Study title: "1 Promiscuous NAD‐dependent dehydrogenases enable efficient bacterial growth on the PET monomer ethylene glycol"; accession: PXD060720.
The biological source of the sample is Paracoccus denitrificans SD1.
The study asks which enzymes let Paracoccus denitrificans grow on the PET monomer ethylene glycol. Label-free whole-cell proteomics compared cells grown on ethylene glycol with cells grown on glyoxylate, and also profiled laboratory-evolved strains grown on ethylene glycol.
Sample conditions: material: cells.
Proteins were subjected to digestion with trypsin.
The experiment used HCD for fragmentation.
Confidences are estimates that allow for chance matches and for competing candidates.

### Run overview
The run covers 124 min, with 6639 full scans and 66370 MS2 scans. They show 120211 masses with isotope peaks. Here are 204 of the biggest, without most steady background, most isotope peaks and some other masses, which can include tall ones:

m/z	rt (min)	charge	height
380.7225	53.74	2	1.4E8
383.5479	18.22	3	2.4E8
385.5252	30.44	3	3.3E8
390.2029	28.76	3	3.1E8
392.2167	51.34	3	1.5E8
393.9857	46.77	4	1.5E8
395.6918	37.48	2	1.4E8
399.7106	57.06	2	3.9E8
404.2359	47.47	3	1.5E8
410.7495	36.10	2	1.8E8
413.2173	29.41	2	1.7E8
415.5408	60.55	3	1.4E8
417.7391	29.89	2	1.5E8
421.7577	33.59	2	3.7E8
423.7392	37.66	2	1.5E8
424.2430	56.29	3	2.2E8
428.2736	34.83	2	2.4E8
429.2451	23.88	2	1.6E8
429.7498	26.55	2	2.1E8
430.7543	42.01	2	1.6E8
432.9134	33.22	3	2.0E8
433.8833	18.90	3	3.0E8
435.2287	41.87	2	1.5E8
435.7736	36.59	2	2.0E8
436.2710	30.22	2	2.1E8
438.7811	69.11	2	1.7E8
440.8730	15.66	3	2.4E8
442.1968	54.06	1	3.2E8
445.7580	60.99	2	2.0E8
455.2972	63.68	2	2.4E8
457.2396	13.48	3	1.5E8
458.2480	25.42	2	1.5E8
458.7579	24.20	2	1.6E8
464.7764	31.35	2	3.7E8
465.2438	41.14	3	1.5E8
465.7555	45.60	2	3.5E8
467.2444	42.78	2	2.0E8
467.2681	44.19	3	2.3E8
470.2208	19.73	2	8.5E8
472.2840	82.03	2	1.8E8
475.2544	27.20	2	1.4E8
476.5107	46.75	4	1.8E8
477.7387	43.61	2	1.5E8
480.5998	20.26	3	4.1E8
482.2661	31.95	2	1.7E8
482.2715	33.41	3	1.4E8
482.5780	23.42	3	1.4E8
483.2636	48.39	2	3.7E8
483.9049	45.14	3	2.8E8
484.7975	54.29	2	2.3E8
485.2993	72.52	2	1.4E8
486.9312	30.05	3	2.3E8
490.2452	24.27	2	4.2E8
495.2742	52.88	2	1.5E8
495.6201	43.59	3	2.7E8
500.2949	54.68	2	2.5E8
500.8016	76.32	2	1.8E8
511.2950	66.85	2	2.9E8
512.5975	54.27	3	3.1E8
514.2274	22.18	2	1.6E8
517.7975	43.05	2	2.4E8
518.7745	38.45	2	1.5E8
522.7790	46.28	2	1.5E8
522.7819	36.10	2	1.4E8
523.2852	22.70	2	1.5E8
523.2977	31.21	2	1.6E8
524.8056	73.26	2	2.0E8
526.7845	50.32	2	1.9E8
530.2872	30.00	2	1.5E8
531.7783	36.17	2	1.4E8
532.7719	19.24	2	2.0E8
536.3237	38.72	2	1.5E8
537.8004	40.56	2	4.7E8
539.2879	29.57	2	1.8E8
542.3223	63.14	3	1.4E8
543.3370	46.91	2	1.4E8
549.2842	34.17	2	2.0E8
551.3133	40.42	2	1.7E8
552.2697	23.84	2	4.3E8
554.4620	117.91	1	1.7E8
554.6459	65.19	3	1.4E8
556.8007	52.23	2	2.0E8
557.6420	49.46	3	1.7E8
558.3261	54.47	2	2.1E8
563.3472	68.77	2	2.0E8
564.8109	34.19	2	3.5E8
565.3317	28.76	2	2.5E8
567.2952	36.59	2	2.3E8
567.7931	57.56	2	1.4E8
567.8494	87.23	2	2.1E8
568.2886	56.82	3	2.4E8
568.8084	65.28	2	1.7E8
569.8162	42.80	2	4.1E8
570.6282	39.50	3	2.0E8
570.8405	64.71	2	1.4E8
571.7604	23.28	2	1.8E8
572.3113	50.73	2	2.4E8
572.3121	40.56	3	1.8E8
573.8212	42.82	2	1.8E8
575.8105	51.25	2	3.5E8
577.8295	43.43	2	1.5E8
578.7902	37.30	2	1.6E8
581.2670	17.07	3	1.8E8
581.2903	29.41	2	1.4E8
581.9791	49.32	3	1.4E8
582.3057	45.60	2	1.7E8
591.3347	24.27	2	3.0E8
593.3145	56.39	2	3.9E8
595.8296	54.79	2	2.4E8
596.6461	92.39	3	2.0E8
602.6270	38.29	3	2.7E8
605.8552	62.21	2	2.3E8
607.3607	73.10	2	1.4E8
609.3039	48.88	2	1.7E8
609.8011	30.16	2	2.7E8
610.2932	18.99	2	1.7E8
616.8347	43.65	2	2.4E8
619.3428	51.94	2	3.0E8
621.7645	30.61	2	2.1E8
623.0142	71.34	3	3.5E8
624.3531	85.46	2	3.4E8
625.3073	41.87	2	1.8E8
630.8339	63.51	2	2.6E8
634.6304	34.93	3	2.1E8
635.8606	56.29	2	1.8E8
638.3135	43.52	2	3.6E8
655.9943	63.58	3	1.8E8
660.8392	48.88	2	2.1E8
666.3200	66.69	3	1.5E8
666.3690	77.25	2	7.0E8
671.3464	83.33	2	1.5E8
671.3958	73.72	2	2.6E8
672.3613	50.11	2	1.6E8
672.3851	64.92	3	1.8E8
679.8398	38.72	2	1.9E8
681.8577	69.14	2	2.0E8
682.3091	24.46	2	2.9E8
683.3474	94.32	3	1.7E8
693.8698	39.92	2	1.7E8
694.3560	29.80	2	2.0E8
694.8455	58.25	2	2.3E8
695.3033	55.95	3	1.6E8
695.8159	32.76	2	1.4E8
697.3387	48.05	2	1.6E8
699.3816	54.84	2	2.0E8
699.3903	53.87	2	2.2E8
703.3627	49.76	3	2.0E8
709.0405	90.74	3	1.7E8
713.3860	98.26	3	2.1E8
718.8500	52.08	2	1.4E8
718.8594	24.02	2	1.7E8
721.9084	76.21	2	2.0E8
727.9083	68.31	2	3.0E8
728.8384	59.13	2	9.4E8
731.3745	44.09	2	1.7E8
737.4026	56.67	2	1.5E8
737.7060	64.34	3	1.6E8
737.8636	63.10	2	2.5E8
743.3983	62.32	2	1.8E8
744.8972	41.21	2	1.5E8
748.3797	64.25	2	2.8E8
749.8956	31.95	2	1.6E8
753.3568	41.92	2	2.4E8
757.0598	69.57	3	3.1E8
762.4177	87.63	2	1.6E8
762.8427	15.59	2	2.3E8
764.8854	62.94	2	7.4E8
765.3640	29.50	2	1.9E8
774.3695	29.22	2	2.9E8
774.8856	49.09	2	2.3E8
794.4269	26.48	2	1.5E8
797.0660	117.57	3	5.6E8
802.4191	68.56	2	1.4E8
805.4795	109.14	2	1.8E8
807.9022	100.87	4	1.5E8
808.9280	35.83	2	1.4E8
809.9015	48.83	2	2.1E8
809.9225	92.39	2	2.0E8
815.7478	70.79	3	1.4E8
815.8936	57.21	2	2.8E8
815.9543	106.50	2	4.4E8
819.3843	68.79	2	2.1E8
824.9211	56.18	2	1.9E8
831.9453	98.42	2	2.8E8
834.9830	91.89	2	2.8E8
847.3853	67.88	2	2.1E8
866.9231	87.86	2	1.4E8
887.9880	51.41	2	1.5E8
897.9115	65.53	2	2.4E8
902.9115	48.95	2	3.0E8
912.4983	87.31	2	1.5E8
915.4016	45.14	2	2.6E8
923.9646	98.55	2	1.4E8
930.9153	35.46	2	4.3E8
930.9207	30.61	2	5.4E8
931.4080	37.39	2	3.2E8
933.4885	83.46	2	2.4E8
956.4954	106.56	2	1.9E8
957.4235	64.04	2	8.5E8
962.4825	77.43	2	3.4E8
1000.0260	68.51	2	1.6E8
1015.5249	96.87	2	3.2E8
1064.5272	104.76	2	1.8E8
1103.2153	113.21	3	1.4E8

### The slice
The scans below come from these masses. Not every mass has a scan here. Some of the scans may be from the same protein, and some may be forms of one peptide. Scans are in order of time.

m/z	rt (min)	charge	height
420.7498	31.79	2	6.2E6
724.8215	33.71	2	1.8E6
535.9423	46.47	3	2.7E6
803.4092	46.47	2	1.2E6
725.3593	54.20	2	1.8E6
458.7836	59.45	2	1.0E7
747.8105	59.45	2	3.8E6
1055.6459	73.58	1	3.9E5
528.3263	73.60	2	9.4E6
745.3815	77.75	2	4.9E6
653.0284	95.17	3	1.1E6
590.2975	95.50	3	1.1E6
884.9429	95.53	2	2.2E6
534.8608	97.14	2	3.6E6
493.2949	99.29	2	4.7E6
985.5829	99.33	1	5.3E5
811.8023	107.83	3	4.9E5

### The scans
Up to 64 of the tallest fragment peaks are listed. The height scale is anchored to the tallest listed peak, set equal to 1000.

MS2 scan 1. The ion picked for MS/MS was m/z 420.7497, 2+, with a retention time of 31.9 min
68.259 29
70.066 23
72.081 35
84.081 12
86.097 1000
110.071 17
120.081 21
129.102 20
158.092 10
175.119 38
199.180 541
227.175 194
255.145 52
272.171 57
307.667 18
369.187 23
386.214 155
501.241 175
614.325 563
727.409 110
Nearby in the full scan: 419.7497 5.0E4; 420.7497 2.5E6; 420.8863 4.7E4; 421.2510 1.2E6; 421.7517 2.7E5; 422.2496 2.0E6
Identified fragments: y(1)+ (175.119), y(2)+ (272.171), y(3)+ (386.214), y(4)+ (501.241), y(5)+ (614.325), y(5)++ (307.667), y(6)+ (727.409), b(2)+ (227.175), y(1)-NH3+ (158.092), y(2)-NH3+ (255.145), y(3)-NH3+ (369.187), a(2)+ (199.180), P immonium (70.066), L/I immonium (86.097)
Assignment: LLIDNPR - 99%
From: Putative transcriptional regulator, Crp/Fnr family (Pden_1850, A1B353)

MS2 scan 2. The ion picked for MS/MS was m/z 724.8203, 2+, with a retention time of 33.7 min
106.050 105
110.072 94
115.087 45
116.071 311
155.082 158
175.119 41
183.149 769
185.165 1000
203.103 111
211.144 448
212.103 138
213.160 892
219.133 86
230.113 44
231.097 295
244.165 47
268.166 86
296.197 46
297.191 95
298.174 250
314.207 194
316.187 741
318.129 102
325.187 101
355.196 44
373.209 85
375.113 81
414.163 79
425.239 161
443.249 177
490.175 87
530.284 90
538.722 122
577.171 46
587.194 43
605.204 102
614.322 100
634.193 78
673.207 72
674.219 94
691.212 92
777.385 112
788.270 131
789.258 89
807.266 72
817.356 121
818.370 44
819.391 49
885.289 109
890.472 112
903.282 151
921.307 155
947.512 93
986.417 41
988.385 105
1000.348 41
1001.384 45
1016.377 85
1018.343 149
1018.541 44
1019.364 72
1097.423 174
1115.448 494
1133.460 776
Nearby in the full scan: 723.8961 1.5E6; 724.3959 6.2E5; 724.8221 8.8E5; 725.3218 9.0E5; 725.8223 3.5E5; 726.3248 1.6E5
Identified fragments: y(1)+ (106.050), y(2)+ (219.133), y(3)+ (316.187), y(4)+ (373.209), b(2)+ (213.160), b(3)+ (314.207), b(4)+ (443.249), b(5)+ (530.284), b(8)+ (817.356), b(12)+ (1133.460), y(3)-H2O+ (298.174), y(4)-H2O+ (355.196), y(11)-H2O+ (988.385), b(3)-H2O+ (296.197), b(4)-H2O+ (425.239), b(12)-H2O+ (1115.448), a(2)+ (185.165), internal GP (155.082), internal PL-CO (183.149), internal TE-CO (203.103), internal PL (211.144), internal GGP (212.103), internal TE (231.097), internal GPL (268.166), internal TES (318.129), internal GGPL (325.187), internal SGDD (375.113)
Assignment: LVTESGDDSDGGPLS - 99%
From: Putative transcriptional regulator, Crp/Fnr family (Pden_1850, A1B353)

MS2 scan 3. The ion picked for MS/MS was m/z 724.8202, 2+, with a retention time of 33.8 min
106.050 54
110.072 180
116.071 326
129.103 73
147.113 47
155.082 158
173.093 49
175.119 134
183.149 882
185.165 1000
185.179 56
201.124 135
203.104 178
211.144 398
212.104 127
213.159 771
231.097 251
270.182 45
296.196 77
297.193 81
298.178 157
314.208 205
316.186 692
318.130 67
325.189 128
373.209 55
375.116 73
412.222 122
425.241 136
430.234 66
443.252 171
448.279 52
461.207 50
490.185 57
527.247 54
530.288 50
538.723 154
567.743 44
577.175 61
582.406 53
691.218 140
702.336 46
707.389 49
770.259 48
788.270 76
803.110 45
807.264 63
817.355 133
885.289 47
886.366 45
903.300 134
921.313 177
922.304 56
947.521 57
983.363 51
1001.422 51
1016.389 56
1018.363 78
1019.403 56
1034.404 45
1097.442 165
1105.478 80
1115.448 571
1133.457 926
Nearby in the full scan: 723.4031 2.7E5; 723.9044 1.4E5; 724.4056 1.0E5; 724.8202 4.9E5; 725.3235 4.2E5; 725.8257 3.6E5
Same precursor as scan 2 and at about the same time. Recurring here: scan 2's b(3)+, b(4)+, b(5)+, b(8)+, b(12)+, y(1)+, y(3)+ and y(4)+.
Identified fragments: y(1)+ (106.050), y(3)+ (316.186), y(4)+ (373.209), y(5)+ (430.234), b(2)+ (213.159), b(3)+ (314.208), b(4)+ (443.252), b(5)+ (530.288), b(7)+ (702.336), b(8)+ (817.355), b(10)+ (1019.403), b(12)+ (1133.457), y(2)-H2O+ (201.124), y(3)-H2O+ (298.178), y(5)-H2O+ (412.222), y(6)-H2O+ (527.247), b(3)-H2O+ (296.196), b(4)-H2O+ (425.241), b(9)-H2O+ (886.366), b(10)-H2O+ (1001.422), b(12)-H2O+ (1115.448), a(2)+ (185.165), internal GP (155.082), internal PL-CO (183.149), internal TE-CO (203.104), internal PL (211.144), internal GGP (212.104), internal TE (231.097), internal TES (318.130), internal GGPL (325.189), internal SGDD (375.116)
Assignment: LVTESGDDSDGGPLS - 99%
From: Putative transcriptional regulator, Crp/Fnr family (Pden_1850, A1B353)

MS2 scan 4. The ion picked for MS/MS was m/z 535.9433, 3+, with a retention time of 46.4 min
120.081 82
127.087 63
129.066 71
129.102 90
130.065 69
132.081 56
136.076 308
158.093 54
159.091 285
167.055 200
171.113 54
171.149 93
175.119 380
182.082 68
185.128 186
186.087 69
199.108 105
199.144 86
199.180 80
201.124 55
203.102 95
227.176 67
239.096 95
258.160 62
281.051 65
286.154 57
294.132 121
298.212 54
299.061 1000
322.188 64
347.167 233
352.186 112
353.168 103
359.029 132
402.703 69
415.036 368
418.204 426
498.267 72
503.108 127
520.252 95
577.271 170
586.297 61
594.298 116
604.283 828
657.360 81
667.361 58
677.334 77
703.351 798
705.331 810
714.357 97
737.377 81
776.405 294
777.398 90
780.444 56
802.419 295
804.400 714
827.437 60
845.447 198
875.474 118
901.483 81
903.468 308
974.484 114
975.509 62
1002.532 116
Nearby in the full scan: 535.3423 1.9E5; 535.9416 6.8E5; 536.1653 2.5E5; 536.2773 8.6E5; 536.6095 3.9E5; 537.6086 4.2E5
Identified fragments: y(1)+ (175.119), y(3)+ (347.167), y(4)+ (418.204), y(5)+ (604.283), y(6)+ (703.351), y(7)+ (802.419), y(8)+ (901.483), b(4)+ (520.252), b(5)+ (577.271), b(6)+ (705.331), b(6)++ (353.168), b(7)+ (804.400), b(7)++ (402.703), b(8)+ (903.468), b(9)+ (1002.532), y(1)-NH3+ (158.093), y(5)-NH3++ (294.132), b(10)-NH3++ (586.297), a(6)+ (677.334), a(7)+ (776.405), a(8)+ (875.474), internal AG (129.066), internal VV-CO (171.149), internal GQ (186.087), internal VV (199.144), internal VW-CO (258.160), internal VW (286.154), internal VVV (298.212), Y immonium (136.076), W immonium (159.091)
Assignment: RYEAGQVVVWAGDR - 99%
From: Putative transcriptional regulator, Crp/Fnr family (Pden_1850, A1B353)

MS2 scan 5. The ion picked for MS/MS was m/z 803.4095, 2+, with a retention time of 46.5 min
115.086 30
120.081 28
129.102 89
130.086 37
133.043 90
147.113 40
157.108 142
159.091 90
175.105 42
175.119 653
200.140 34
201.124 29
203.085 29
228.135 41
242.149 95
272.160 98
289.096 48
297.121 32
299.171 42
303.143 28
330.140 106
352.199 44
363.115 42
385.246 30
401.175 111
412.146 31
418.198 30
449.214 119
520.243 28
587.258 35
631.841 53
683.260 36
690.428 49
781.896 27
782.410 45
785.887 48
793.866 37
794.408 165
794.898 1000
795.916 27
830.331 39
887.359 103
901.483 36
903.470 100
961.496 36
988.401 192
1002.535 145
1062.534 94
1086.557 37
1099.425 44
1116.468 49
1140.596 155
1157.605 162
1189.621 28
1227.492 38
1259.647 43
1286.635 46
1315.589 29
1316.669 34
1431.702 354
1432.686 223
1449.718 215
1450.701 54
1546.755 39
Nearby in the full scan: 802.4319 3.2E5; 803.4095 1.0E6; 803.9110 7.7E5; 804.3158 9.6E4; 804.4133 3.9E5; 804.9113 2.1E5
Same neutral mass as scan 4, in a different charge state and at about the same time. The peaks in common include that scan's b(4)+, b(8)+, b(9)+, y(1)+, y(4)+ and y(8)+.
Identified fragments: y(1)+ (175.119), y(4)+ (418.198), y(8)+ (901.483), y(10)+ (1086.557), y(11)+ (1157.605), y(12)+ (1286.635), y(13)+ (1449.718), b(3)+ (449.214), b(4)+ (520.243), b(8)+ (903.470), b(9)+ (1002.535), b(11)+ (1259.647), b(12)+ (1316.669), b(13)+ (1431.702), y(1)-H2O+ (157.108), y(3)-NH3+ (330.140), y(4)-NH3+ (401.175), y(5)-NH3+ (587.258), y(11)-NH3+ (1140.596), y(13)-NH3+ (1432.686), b(2)-NH3+ (303.143), parent-H2O++ (794.408), parent-NH3++ (794.898), internal QV-CO (200.140), internal QV (228.135), W immonium (159.091)
Assignment: RYEAGQVVVWAGDR - 99%
From: Putative transcriptional regulator, Crp/Fnr family (Pden_1850, A1B353)

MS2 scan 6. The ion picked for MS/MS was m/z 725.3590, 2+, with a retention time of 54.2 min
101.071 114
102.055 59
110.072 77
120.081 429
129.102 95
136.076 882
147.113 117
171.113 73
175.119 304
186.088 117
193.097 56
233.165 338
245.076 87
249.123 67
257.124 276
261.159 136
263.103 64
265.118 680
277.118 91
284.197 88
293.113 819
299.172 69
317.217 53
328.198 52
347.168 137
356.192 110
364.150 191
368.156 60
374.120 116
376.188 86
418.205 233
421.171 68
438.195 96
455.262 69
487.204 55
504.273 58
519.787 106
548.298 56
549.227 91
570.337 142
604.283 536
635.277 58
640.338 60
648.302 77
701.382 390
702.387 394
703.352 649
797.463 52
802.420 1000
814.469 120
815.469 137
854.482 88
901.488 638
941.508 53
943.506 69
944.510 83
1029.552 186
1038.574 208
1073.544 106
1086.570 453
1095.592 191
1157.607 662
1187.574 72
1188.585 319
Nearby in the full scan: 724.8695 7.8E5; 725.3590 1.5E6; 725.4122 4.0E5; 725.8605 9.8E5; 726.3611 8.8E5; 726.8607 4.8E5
Compared with scan 5, this peptide measures about 156.10 Da lighter. Shared peaks include that scan's y(1)+, y(4)+, y(8)+, y(10)+ and y(11)+. Shifted by that mass: scan 5's b(3)+ to 293.113 (b(2)+ here), b(4)+ to 364.150 (b(3)+ here).
Identified fragments: y(1)+ (175.119), y(3)+ (347.168), y(4)+ (418.205), y(5)+ (604.283), y(6)+ (703.352), y(7)+ (802.420), y(8)+ (901.488), y(9)+ (1029.552), y(10)+ (1086.570), y(11)+ (1157.607), b(2)+ (293.113), b(3)+ (364.150), b(4)+ (421.171), b(5)+ (549.227), b(6)+ (648.302), a(2)+ (265.118), internal GQ (186.088), internal AGQ (257.124), internal AGQV (356.192), Q immonium (101.071), E immonium (102.055), Y immonium (136.076)
Assignment: YEAGQVVVWAGDR - 99%
From: Putative transcriptional regulator, Crp/Fnr family (Pden_1850, A1B353)
Likely co-fragmented peptide: IGLAGPSGGGIPQVAR [z=2] - b(2)+ (171.113), b(3)+ (284.197), y(5)+ (570.337), y(8)+ (797.463), y(9)+ (854.482), y(11)+ (1038.574), y(12)+ (1095.592)

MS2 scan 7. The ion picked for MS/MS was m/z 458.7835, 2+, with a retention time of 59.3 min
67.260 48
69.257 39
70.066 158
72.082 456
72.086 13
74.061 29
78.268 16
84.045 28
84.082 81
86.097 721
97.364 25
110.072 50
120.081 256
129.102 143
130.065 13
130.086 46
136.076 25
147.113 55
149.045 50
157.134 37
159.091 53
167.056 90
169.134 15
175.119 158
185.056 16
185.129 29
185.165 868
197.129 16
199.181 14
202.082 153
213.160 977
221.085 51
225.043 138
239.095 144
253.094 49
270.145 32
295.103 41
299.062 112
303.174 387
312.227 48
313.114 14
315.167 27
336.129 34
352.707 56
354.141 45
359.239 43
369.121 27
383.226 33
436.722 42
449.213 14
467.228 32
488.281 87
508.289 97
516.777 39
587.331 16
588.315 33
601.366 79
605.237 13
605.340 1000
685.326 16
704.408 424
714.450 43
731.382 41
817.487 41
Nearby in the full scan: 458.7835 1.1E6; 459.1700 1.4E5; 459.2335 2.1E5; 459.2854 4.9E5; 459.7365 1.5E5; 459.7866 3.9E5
Identified fragments: y(1)+ (175.119), y(4)+ (508.289), y(5)+ (605.340), y(5)++ (303.174), y(6)+ (704.408), y(6)++ (352.707), y(7)+ (817.487), b(2)+ (213.160), b(3)+ (312.227), y(5)-H2O+ (587.331), y(5)-NH3+ (588.315), a(2)+ (185.165), internal VP-CO (169.134), internal VP (197.129), P immonium (70.066), V immonium (72.082), L/I immonium (86.097), F immonium (120.081)
Assignment: VIVPSFVR - 99%
From: Putative transcriptional regulator, Crp/Fnr family (Pden_1850, A1B353)

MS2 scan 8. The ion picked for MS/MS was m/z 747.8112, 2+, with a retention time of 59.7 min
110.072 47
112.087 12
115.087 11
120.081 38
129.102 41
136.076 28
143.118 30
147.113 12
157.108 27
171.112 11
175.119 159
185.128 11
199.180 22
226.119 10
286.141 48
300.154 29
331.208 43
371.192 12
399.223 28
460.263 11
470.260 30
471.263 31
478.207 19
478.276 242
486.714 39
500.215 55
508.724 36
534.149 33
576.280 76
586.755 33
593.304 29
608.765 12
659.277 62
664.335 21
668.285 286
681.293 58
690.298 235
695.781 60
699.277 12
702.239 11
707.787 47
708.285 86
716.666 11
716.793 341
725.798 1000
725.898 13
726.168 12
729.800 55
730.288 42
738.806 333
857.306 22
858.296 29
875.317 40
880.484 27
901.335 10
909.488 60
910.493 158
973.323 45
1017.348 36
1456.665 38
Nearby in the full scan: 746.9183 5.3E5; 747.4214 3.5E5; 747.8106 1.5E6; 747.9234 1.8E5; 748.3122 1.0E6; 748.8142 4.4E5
Identified fragments: no assignments
Assignment: no confident match

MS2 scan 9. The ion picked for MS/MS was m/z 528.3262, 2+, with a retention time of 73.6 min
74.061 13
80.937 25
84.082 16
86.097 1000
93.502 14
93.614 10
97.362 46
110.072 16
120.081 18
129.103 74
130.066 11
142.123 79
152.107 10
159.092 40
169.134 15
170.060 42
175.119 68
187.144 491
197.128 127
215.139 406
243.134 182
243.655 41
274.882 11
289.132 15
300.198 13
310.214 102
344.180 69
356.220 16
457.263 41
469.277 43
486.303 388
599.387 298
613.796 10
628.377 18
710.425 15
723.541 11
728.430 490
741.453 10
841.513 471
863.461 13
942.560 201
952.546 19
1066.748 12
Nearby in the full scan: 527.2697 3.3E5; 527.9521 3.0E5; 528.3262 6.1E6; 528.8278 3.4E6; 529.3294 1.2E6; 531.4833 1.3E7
Identified fragments: y(1)+ (175.119), y(4)+ (486.303), y(4)++ (243.655), y(5)+ (599.387), y(5)++ (300.198), y(6)+ (728.430), y(7)+ (841.513), y(8)+ (942.560), b(2)+ (215.139), b(4)+ (457.263), y(4)-NH3+ (469.277), y(6)-H2O+ (710.425), b(2)-H2O+ (197.128), b(3)-H2O+ (310.214), a(2)+ (187.144), internal IE (243.134), internal TIE (344.180), internal IEL (356.220), T immonium (74.061), L/I immonium (86.097)
Assignment: ITIELPLTR - 99%
From: Putative transcriptional regulator, Crp/Fnr family (Pden_1850, A1B353)

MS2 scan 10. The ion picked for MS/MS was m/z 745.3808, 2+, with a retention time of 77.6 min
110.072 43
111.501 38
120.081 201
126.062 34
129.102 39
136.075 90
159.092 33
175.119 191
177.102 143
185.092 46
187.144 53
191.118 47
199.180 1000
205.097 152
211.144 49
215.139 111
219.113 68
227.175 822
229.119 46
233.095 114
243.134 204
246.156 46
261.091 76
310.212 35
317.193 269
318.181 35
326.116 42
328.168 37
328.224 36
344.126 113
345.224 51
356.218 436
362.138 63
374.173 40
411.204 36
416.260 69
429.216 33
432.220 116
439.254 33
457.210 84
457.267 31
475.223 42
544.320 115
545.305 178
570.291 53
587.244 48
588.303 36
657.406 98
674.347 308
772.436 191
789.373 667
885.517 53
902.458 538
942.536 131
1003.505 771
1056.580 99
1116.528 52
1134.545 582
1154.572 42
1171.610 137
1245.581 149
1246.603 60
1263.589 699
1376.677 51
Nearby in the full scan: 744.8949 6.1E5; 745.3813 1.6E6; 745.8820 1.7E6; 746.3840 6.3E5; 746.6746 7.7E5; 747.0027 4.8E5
Identified fragments: y(1)+ (175.119), y(2)+ (246.156), y(3)+ (317.193), y(4)+ (432.220), y(5)+ (545.305), y(6)+ (674.347), y(7)+ (789.373), y(8)+ (902.458), y(9)+ (1003.505), y(10)+ (1134.545), y(11)+ (1263.589), y(12)+ (1376.677), b(2)+ (227.175), b(3)+ (356.218), b(5)+ (588.303), y(10)-H2O+ (1116.528), y(11)-H2O+ (1245.581), b(5)-H2O+ (570.291), a(2)+ (199.180), a(3)+ (328.224), internal TL-CO (187.144), internal TL (215.139), internal LD (229.119), internal MT (233.095), internal LE (243.134), internal EM (261.091), internal EMT-H2O (344.126), internal EMT (362.138), internal LEM (374.173), internal LEMT (475.223)
Assignment: LLEMTLDELDAAR - 99%
From: Putative transcriptional regulator, Crp/Fnr family (Pden_1850, A1B353)
Likely co-fragmented peptide: GFLDNGLDIQAGIR [z=2] - b(2)+ (205.097), b(3)+ (318.181), y(3)+ (345.224), y(4)+ (416.260), y(5)+ (544.320), y(6)+ (657.406), y(7)+ (772.436), y(8)+ (885.517), y(9)+ (942.536), y(10)+ (1056.580), y(11)+ (1171.610)

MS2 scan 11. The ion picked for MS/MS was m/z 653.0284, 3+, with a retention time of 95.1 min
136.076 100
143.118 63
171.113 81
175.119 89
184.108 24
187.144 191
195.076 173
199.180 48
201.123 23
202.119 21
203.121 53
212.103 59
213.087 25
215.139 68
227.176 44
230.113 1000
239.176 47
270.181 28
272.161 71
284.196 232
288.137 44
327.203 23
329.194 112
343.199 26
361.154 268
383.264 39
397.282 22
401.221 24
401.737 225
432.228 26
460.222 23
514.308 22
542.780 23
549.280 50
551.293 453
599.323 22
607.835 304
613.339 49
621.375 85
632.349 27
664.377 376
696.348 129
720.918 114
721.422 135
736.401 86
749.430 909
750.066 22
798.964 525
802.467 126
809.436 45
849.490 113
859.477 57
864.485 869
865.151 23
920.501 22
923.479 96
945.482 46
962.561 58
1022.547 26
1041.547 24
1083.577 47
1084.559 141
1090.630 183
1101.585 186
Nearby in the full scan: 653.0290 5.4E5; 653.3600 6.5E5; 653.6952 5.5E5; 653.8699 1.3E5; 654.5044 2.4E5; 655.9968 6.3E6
Identified fragments: y(1)+ (175.119), y(3)+ (329.194), y(7)+ (802.467), y(7)++ (401.737), y(10)+ (1101.585), y(10)++ (551.293), y(11)++ (607.835), y(12)++ (664.377), y(13)++ (720.918), y(14)++ (749.430), y(15)++ (798.964), y(16)++ (864.485), b(2)+ (230.113), b(3)+ (361.154), b(4)+ (460.222), y(10)-H2O+ (1083.577), y(10)-NH3+ (1084.559), y(10)-NH3++ (542.780), y(11)-NH3++ (599.323), b(2)-H2O+ (212.103), b(2)-NH3+ (213.087), a(2)+ (202.119), a(4)+ (432.228), internal LL-CO (199.180), internal LL (227.176), internal VGL (270.181), internal MVG (288.137), internal GLLL (397.282), internal MVGL (401.221), y(13)++ 13C (721.422)
Assignment: TQMVGLLLPSDFLGRPGR - 99%
From: Putative transcriptional regulator, Crp/Fnr family (Pden_1850, A1B353)
Likely co-fragmented peptide: GILVNIFGGIM[+15.9949]R [z=2] - b(2)+ (171.113), b(3)+ (284.196), b(4)+ (383.264), y(5)+ (549.280), y(6)+ (696.348), y(7)+ (809.436), y(8)+ (923.479), y(9)+ (1022.547)

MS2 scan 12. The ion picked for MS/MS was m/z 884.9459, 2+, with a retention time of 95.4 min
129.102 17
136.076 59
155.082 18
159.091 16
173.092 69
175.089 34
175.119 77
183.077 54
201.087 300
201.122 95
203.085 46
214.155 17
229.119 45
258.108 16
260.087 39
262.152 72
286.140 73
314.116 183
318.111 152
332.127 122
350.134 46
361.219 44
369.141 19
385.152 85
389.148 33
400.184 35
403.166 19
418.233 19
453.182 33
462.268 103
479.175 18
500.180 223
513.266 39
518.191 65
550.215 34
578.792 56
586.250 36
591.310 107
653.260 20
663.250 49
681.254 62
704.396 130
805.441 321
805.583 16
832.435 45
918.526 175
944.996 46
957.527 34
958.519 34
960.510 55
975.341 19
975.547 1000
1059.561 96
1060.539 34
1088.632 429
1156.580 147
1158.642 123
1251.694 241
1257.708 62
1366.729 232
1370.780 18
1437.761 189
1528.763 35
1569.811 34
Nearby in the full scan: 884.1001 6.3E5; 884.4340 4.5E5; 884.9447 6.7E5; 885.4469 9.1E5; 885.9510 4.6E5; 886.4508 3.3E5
Identified fragments: y(1)+ (175.119), y(2)+ (262.152), y(3)+ (361.219), y(4)+ (462.268), y(5)+ (591.310), y(6)+ (704.396), y(7)+ (805.441), y(8)+ (918.526), y(9)+ (975.547), y(10)+ (1088.632), y(11)+ (1251.694), y(12)+ (1366.729), y(13)+ (1437.761), b(2)+ (201.087), b(3)+ (332.127), b(4)+ (403.166), b(5)+ (518.191), b(6)+ (681.254), y(9)-NH3+ (958.519), b(2)-H2O+ (183.077), b(3)-H2O+ (314.116), b(4)-H2O+ (385.152), b(5)-H2O+ (500.180), b(6)-H2O+ (663.250), a(2)+ (173.092), a(6)+ (653.260), internal AM-CO (175.089), internal TV (201.122), internal AM (203.085), internal MAD (318.111), internal ADY (350.134), internal AMAD (389.148), Y immonium (136.076)
Assignment: EAMADYLGLTLETVSR - 90%; else EAMADYLGLTIETVSR - 5%
From: Putative transcriptional regulator, Crp/Fnr family (Pden_1850, A1B353)

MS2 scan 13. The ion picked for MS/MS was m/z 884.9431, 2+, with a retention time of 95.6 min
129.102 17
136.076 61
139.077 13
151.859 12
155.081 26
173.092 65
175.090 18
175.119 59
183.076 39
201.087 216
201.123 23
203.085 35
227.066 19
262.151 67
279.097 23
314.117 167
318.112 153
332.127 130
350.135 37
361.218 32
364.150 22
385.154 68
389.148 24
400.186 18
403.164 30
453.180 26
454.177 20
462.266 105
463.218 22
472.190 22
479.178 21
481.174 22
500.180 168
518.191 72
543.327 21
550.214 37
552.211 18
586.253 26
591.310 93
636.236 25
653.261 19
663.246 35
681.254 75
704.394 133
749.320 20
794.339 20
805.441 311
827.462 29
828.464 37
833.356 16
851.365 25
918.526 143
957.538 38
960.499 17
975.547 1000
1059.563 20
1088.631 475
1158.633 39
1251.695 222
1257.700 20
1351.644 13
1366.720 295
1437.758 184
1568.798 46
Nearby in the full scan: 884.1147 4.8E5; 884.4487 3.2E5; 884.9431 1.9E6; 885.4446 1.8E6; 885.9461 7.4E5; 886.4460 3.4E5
The same precursor as scan 12 and at about the same time. The peaks in common include scan 12's y(6)+, y(7)+, y(8)+, y(9)+, y(10)+, y(11)+, y(12)+ and y(13)+.
Identified fragments: y(1)+ (175.119), y(2)+ (262.151), y(3)+ (361.218), y(4)+ (462.266), y(5)+ (591.310), y(6)+ (704.394), y(7)+ (805.441), y(8)+ (918.526), y(9)+ (975.547), y(10)+ (1088.631), y(11)+ (1251.695), y(12)+ (1366.720), y(13)+ (1437.758), y(14)+ (1568.798), b(2)+ (201.087), b(3)+ (332.127), b(4)+ (403.164), b(5)+ (518.191), b(6)+ (681.254), b(7)+ (794.339), b(8)+ (851.365), y(9)-H2O+ (957.538), b(2)-H2O+ (183.076), b(3)-H2O+ (314.117), b(4)-H2O+ (385.154), b(5)-H2O+ (500.180), b(6)-H2O+ (663.246), b(8)-H2O+ (833.356), a(2)+ (173.092), a(6)+ (653.261), internal AM-CO (175.090), internal TV (201.123), internal AM (203.085), internal DY (279.097), internal MAD (318.112), internal ADY (350.135), internal AMAD (389.148), internal ADYL (463.218), internal MADY (481.174), Y immonium (136.076)
Assignment: EAMADYLGLTLETVSR - 90%; else EAMADYLGLTIETVSR - 5%
From: Putative transcriptional regulator, Crp/Fnr family (Pden_1850, A1B353)

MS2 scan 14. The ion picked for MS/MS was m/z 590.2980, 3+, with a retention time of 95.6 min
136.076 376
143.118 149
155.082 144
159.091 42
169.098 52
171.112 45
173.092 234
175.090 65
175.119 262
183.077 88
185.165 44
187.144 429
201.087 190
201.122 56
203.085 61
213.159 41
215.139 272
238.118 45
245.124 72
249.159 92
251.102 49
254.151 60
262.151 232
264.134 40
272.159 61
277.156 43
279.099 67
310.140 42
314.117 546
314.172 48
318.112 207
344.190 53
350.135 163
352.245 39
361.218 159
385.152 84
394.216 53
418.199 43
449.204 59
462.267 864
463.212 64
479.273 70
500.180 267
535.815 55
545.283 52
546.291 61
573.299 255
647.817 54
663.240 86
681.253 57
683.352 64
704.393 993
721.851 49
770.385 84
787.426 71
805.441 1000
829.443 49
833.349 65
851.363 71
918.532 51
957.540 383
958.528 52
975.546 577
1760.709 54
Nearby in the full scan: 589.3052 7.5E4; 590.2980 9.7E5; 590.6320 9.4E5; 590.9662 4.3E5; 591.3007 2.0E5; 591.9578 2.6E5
Same neutral mass as scan 13, at another charge and at about the same time. Recurring here: scan 13's y(1)+, y(2)+, y(3)+, y(4)+, y(6)+, y(7)+, y(8)+ and y(9)+.
Identified fragments: y(1)+ (175.119), y(2)+ (262.151), y(3)+ (361.218), y(4)+ (462.267), y(6)+ (704.393), y(7)+ (805.441), y(8)+ (918.532), y(9)+ (975.546), b(2)+ (201.087), b(6)+ (681.253), b(8)+ (851.363), y(2)-NH3+ (245.124), y(3)-NH3+ (344.190), y(5)-H2O+ (573.299), y(7)-H2O+ (787.426), y(7)-H2O++ (394.216), y(9)-H2O+ (957.540), y(9)-NH3+ (958.528), y(9)-H2O++ (479.273), y(10)-H2O++ (535.815), b(2)-H2O+ (183.077), b(3)-H2O+ (314.117), b(4)-H2O+ (385.152), b(5)-H2O+ (500.180), b(6)-H2O+ (663.240), b(8)-H2O+ (833.349), a(2)+ (173.092), internal LG-CO (143.118), internal LG (171.112), internal AM-CO (175.090), internal LT-CO (187.144), internal TV (201.122), internal AM (203.085), internal LT (215.139), internal YL-CO (249.159), internal DY-CO (251.102), internal GLT-H2O (254.151), internal GLT (272.159), internal YL (277.156), internal DY (279.099), internal MAD (318.112), internal ADY (350.135), internal DYLG (449.204), Y immonium (136.076)
Assignment: EAMADYLGLTLETVSR - 90%; else EAMADYLGLTIETVSR - 5%
From: Putative transcriptional regulator, Crp/Fnr family (Pden_1850, A1B353)

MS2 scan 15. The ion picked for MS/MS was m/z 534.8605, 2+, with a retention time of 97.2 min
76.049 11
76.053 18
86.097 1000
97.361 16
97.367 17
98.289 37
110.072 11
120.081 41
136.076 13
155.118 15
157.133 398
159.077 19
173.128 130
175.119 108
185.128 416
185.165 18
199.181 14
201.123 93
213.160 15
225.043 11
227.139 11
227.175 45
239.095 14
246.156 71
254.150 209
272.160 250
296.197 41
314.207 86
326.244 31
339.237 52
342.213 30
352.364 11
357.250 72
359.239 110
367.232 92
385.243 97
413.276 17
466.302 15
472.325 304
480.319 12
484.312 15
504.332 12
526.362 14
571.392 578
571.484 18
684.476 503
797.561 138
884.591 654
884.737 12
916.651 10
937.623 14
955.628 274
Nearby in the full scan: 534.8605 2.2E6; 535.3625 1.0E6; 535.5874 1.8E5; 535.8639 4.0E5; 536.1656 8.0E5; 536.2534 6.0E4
Identified fragments: y(1)+ (175.119), y(2)+ (246.156), y(3)+ (359.239), y(4)+ (472.325), y(5)+ (571.392), y(6)+ (684.476), y(7)+ (797.561), y(8)+ (884.591), y(9)+ (955.628), b(2)+ (185.128), b(3)+ (272.160), b(4)+ (385.243), y(3)-NH3+ (342.213), y(9)-H2O+ (937.623), b(3)-H2O+ (254.150), b(4)-H2O+ (367.232), b(5)-H2O+ (480.319), a(2)+ (157.133), a(4)+ (357.250), internal AS (159.077), internal SL-CO (173.128), internal LV-CO (185.165), internal LL-CO (199.181), internal SL (201.123), internal LV (213.160), internal LL (227.175), internal SLL-H2O (296.197), internal SLL (314.207), internal LLV (326.244), internal SLLV (413.276), L/I immonium (86.097)
Assignment: IASLLVILAR - 99%
From: Putative transcriptional regulator, Crp/Fnr family (Pden_1850, A1B353)

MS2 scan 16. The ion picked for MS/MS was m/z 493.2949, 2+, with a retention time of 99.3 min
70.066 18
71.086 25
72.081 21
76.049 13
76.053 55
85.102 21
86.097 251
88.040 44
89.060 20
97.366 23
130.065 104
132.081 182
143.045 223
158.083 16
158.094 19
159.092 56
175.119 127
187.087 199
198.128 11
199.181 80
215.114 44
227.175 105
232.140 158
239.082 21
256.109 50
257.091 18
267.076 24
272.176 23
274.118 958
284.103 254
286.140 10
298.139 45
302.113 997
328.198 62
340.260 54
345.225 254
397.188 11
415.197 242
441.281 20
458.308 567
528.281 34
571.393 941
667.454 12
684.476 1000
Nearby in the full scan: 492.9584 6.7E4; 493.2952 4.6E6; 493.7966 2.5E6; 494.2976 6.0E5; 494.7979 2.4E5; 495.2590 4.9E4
Identified fragments: y(1)+ (175.119), y(2)+ (232.140), y(3)+ (345.225), y(4)+ (458.308), y(5)+ (571.393), y(6)+ (684.476), b(2)+ (302.113), b(3)+ (415.197), b(4)+ (528.281), y(1)-NH3+ (158.094), y(2)-NH3+ (215.114), y(3)-NH3+ (328.198), y(4)-NH3+ (441.281), y(6)-NH3+ (667.454), b(2)-H2O+ (284.103), b(3)-H2O+ (397.188), a(1)+ (88.040), a(2)+ (274.118), internal LL-CO (199.181), internal LL (227.175), internal LLL (340.260), L/I immonium (86.097), W immonium (159.092)
Assignment: DWLLLLGR - 99%
From: Putative transcriptional regulator, Crp/Fnr family (Pden_1850, A1B353)

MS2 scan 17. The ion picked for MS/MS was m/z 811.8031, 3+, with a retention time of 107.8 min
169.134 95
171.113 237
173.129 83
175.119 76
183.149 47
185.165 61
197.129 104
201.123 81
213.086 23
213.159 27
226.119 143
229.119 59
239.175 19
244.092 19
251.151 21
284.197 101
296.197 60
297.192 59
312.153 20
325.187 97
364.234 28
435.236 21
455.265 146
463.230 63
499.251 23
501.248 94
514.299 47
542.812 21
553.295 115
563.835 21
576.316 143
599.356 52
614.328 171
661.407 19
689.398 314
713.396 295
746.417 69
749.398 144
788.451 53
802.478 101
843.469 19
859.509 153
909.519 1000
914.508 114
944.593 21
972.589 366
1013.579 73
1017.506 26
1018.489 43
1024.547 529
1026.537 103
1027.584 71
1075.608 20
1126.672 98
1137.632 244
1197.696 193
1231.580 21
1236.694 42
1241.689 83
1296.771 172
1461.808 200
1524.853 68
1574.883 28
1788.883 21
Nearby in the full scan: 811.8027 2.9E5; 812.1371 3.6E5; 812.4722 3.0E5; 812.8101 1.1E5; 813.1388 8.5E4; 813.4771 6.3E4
Identified fragments: y(1)+ (175.119), y(3)+ (501.248), y(4)+ (614.328), y(5)+ (713.396), y(7)+ (909.519), y(7)++ (455.265), y(8)+ (1024.547), y(9)+ (1137.632), y(10)+ (1236.694), y(13)+ (1461.808), y(14)+ (1574.883), y(19)++ (1075.608), b(2)+ (171.113), b(3)+ (284.197), b(7)+ (746.417), b(8)+ (859.509), b(9)+ (972.589), b(11)+ (1126.672), b(11)++ (563.835), b(12)+ (1197.696), b(12)++ (599.356), b(13)+ (1296.771), b(15)+ (1524.853), b(16)-H2O++ (802.478), a(9)+ (944.593), internal PV-CO (169.134), internal VL-CO (185.165), internal PV (197.129), internal DI-CO (201.123), internal PD (213.086), internal VL (213.159), internal PGA (226.119), internal DI (229.119), internal IH (251.151), internal PVV (296.197), internal DPV (312.153), internal PGAV (325.187), internal IHL (364.234), internal PDIH (463.230), internal PGAVID (553.295), internal PDIHL (576.316), internal PDIHLL (689.398)
Assignment: AVLPDIHLLPGAVIDPVVIYYR - 99%
From: Uncharacterized protein (Pden_3683, A1B8A6)

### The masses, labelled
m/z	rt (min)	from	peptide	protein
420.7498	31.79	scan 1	LLIDNPR	Putative transcriptional regulator, Crp/Fnr family (A1B353)
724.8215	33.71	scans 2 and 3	LVTESGDDSDGGPLS	Putative transcriptional regulator, Crp/Fnr family (A1B353)
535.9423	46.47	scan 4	RYEAGQVVVWAGDR	Putative transcriptional regulator, Crp/Fnr family (A1B353)
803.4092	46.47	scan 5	RYEAGQVVVWAGDR	Putative transcriptional regulator, Crp/Fnr family (A1B353)
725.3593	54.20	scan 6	YEAGQVVVWAGDR	Putative transcriptional regulator, Crp/Fnr family (A1B353)
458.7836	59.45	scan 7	VIVPSFVR	Putative transcriptional regulator, Crp/Fnr family (A1B353)
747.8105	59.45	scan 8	unassigned	-
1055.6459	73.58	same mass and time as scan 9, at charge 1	ITIELPLTR	Putative transcriptional regulator, Crp/Fnr family (A1B353)
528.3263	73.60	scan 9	ITIELPLTR	Putative transcriptional regulator, Crp/Fnr family (A1B353)
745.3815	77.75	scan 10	LLEMTLDELDAAR	Putative transcriptional regulator, Crp/Fnr family (A1B353)
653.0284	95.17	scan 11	TQMVGLLLPSDFLGRPGR	Putative transcriptional regulator, Crp/Fnr family (A1B353)
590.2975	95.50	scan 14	EAMADYLGLTLETVSR	Putative transcriptional regulator, Crp/Fnr family (A1B353)
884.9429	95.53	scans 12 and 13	EAMADYLGLTLETVSR	Putative transcriptional regulator, Crp/Fnr family (A1B353)
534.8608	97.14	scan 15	IASLLVILAR	Putative transcriptional regulator, Crp/Fnr family (A1B353)
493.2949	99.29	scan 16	DWLLLLGR	Putative transcriptional regulator, Crp/Fnr family (A1B353)
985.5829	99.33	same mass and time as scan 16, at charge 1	DWLLLLGR	Putative transcriptional regulator, Crp/Fnr family (A1B353)
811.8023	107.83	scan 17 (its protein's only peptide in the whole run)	AVLPDIHLLPGAVIDPVVIYYR	Uncharacterized protein (A1B8A6) (rests on one peptide)

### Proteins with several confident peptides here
- Scans 1, 2, 3, 4, 5, 6, 7, 9, 10, 11, 12, 13, 14, 15 and 16: 11 peptides of Putative transcriptional regulator, Crp/Fnr family (Pden_1850, A1B353). These scans cover residues 6-19, 42-59, 85-91, 96-116, 123-132, 146-170 and 189-211 of its 211 residues.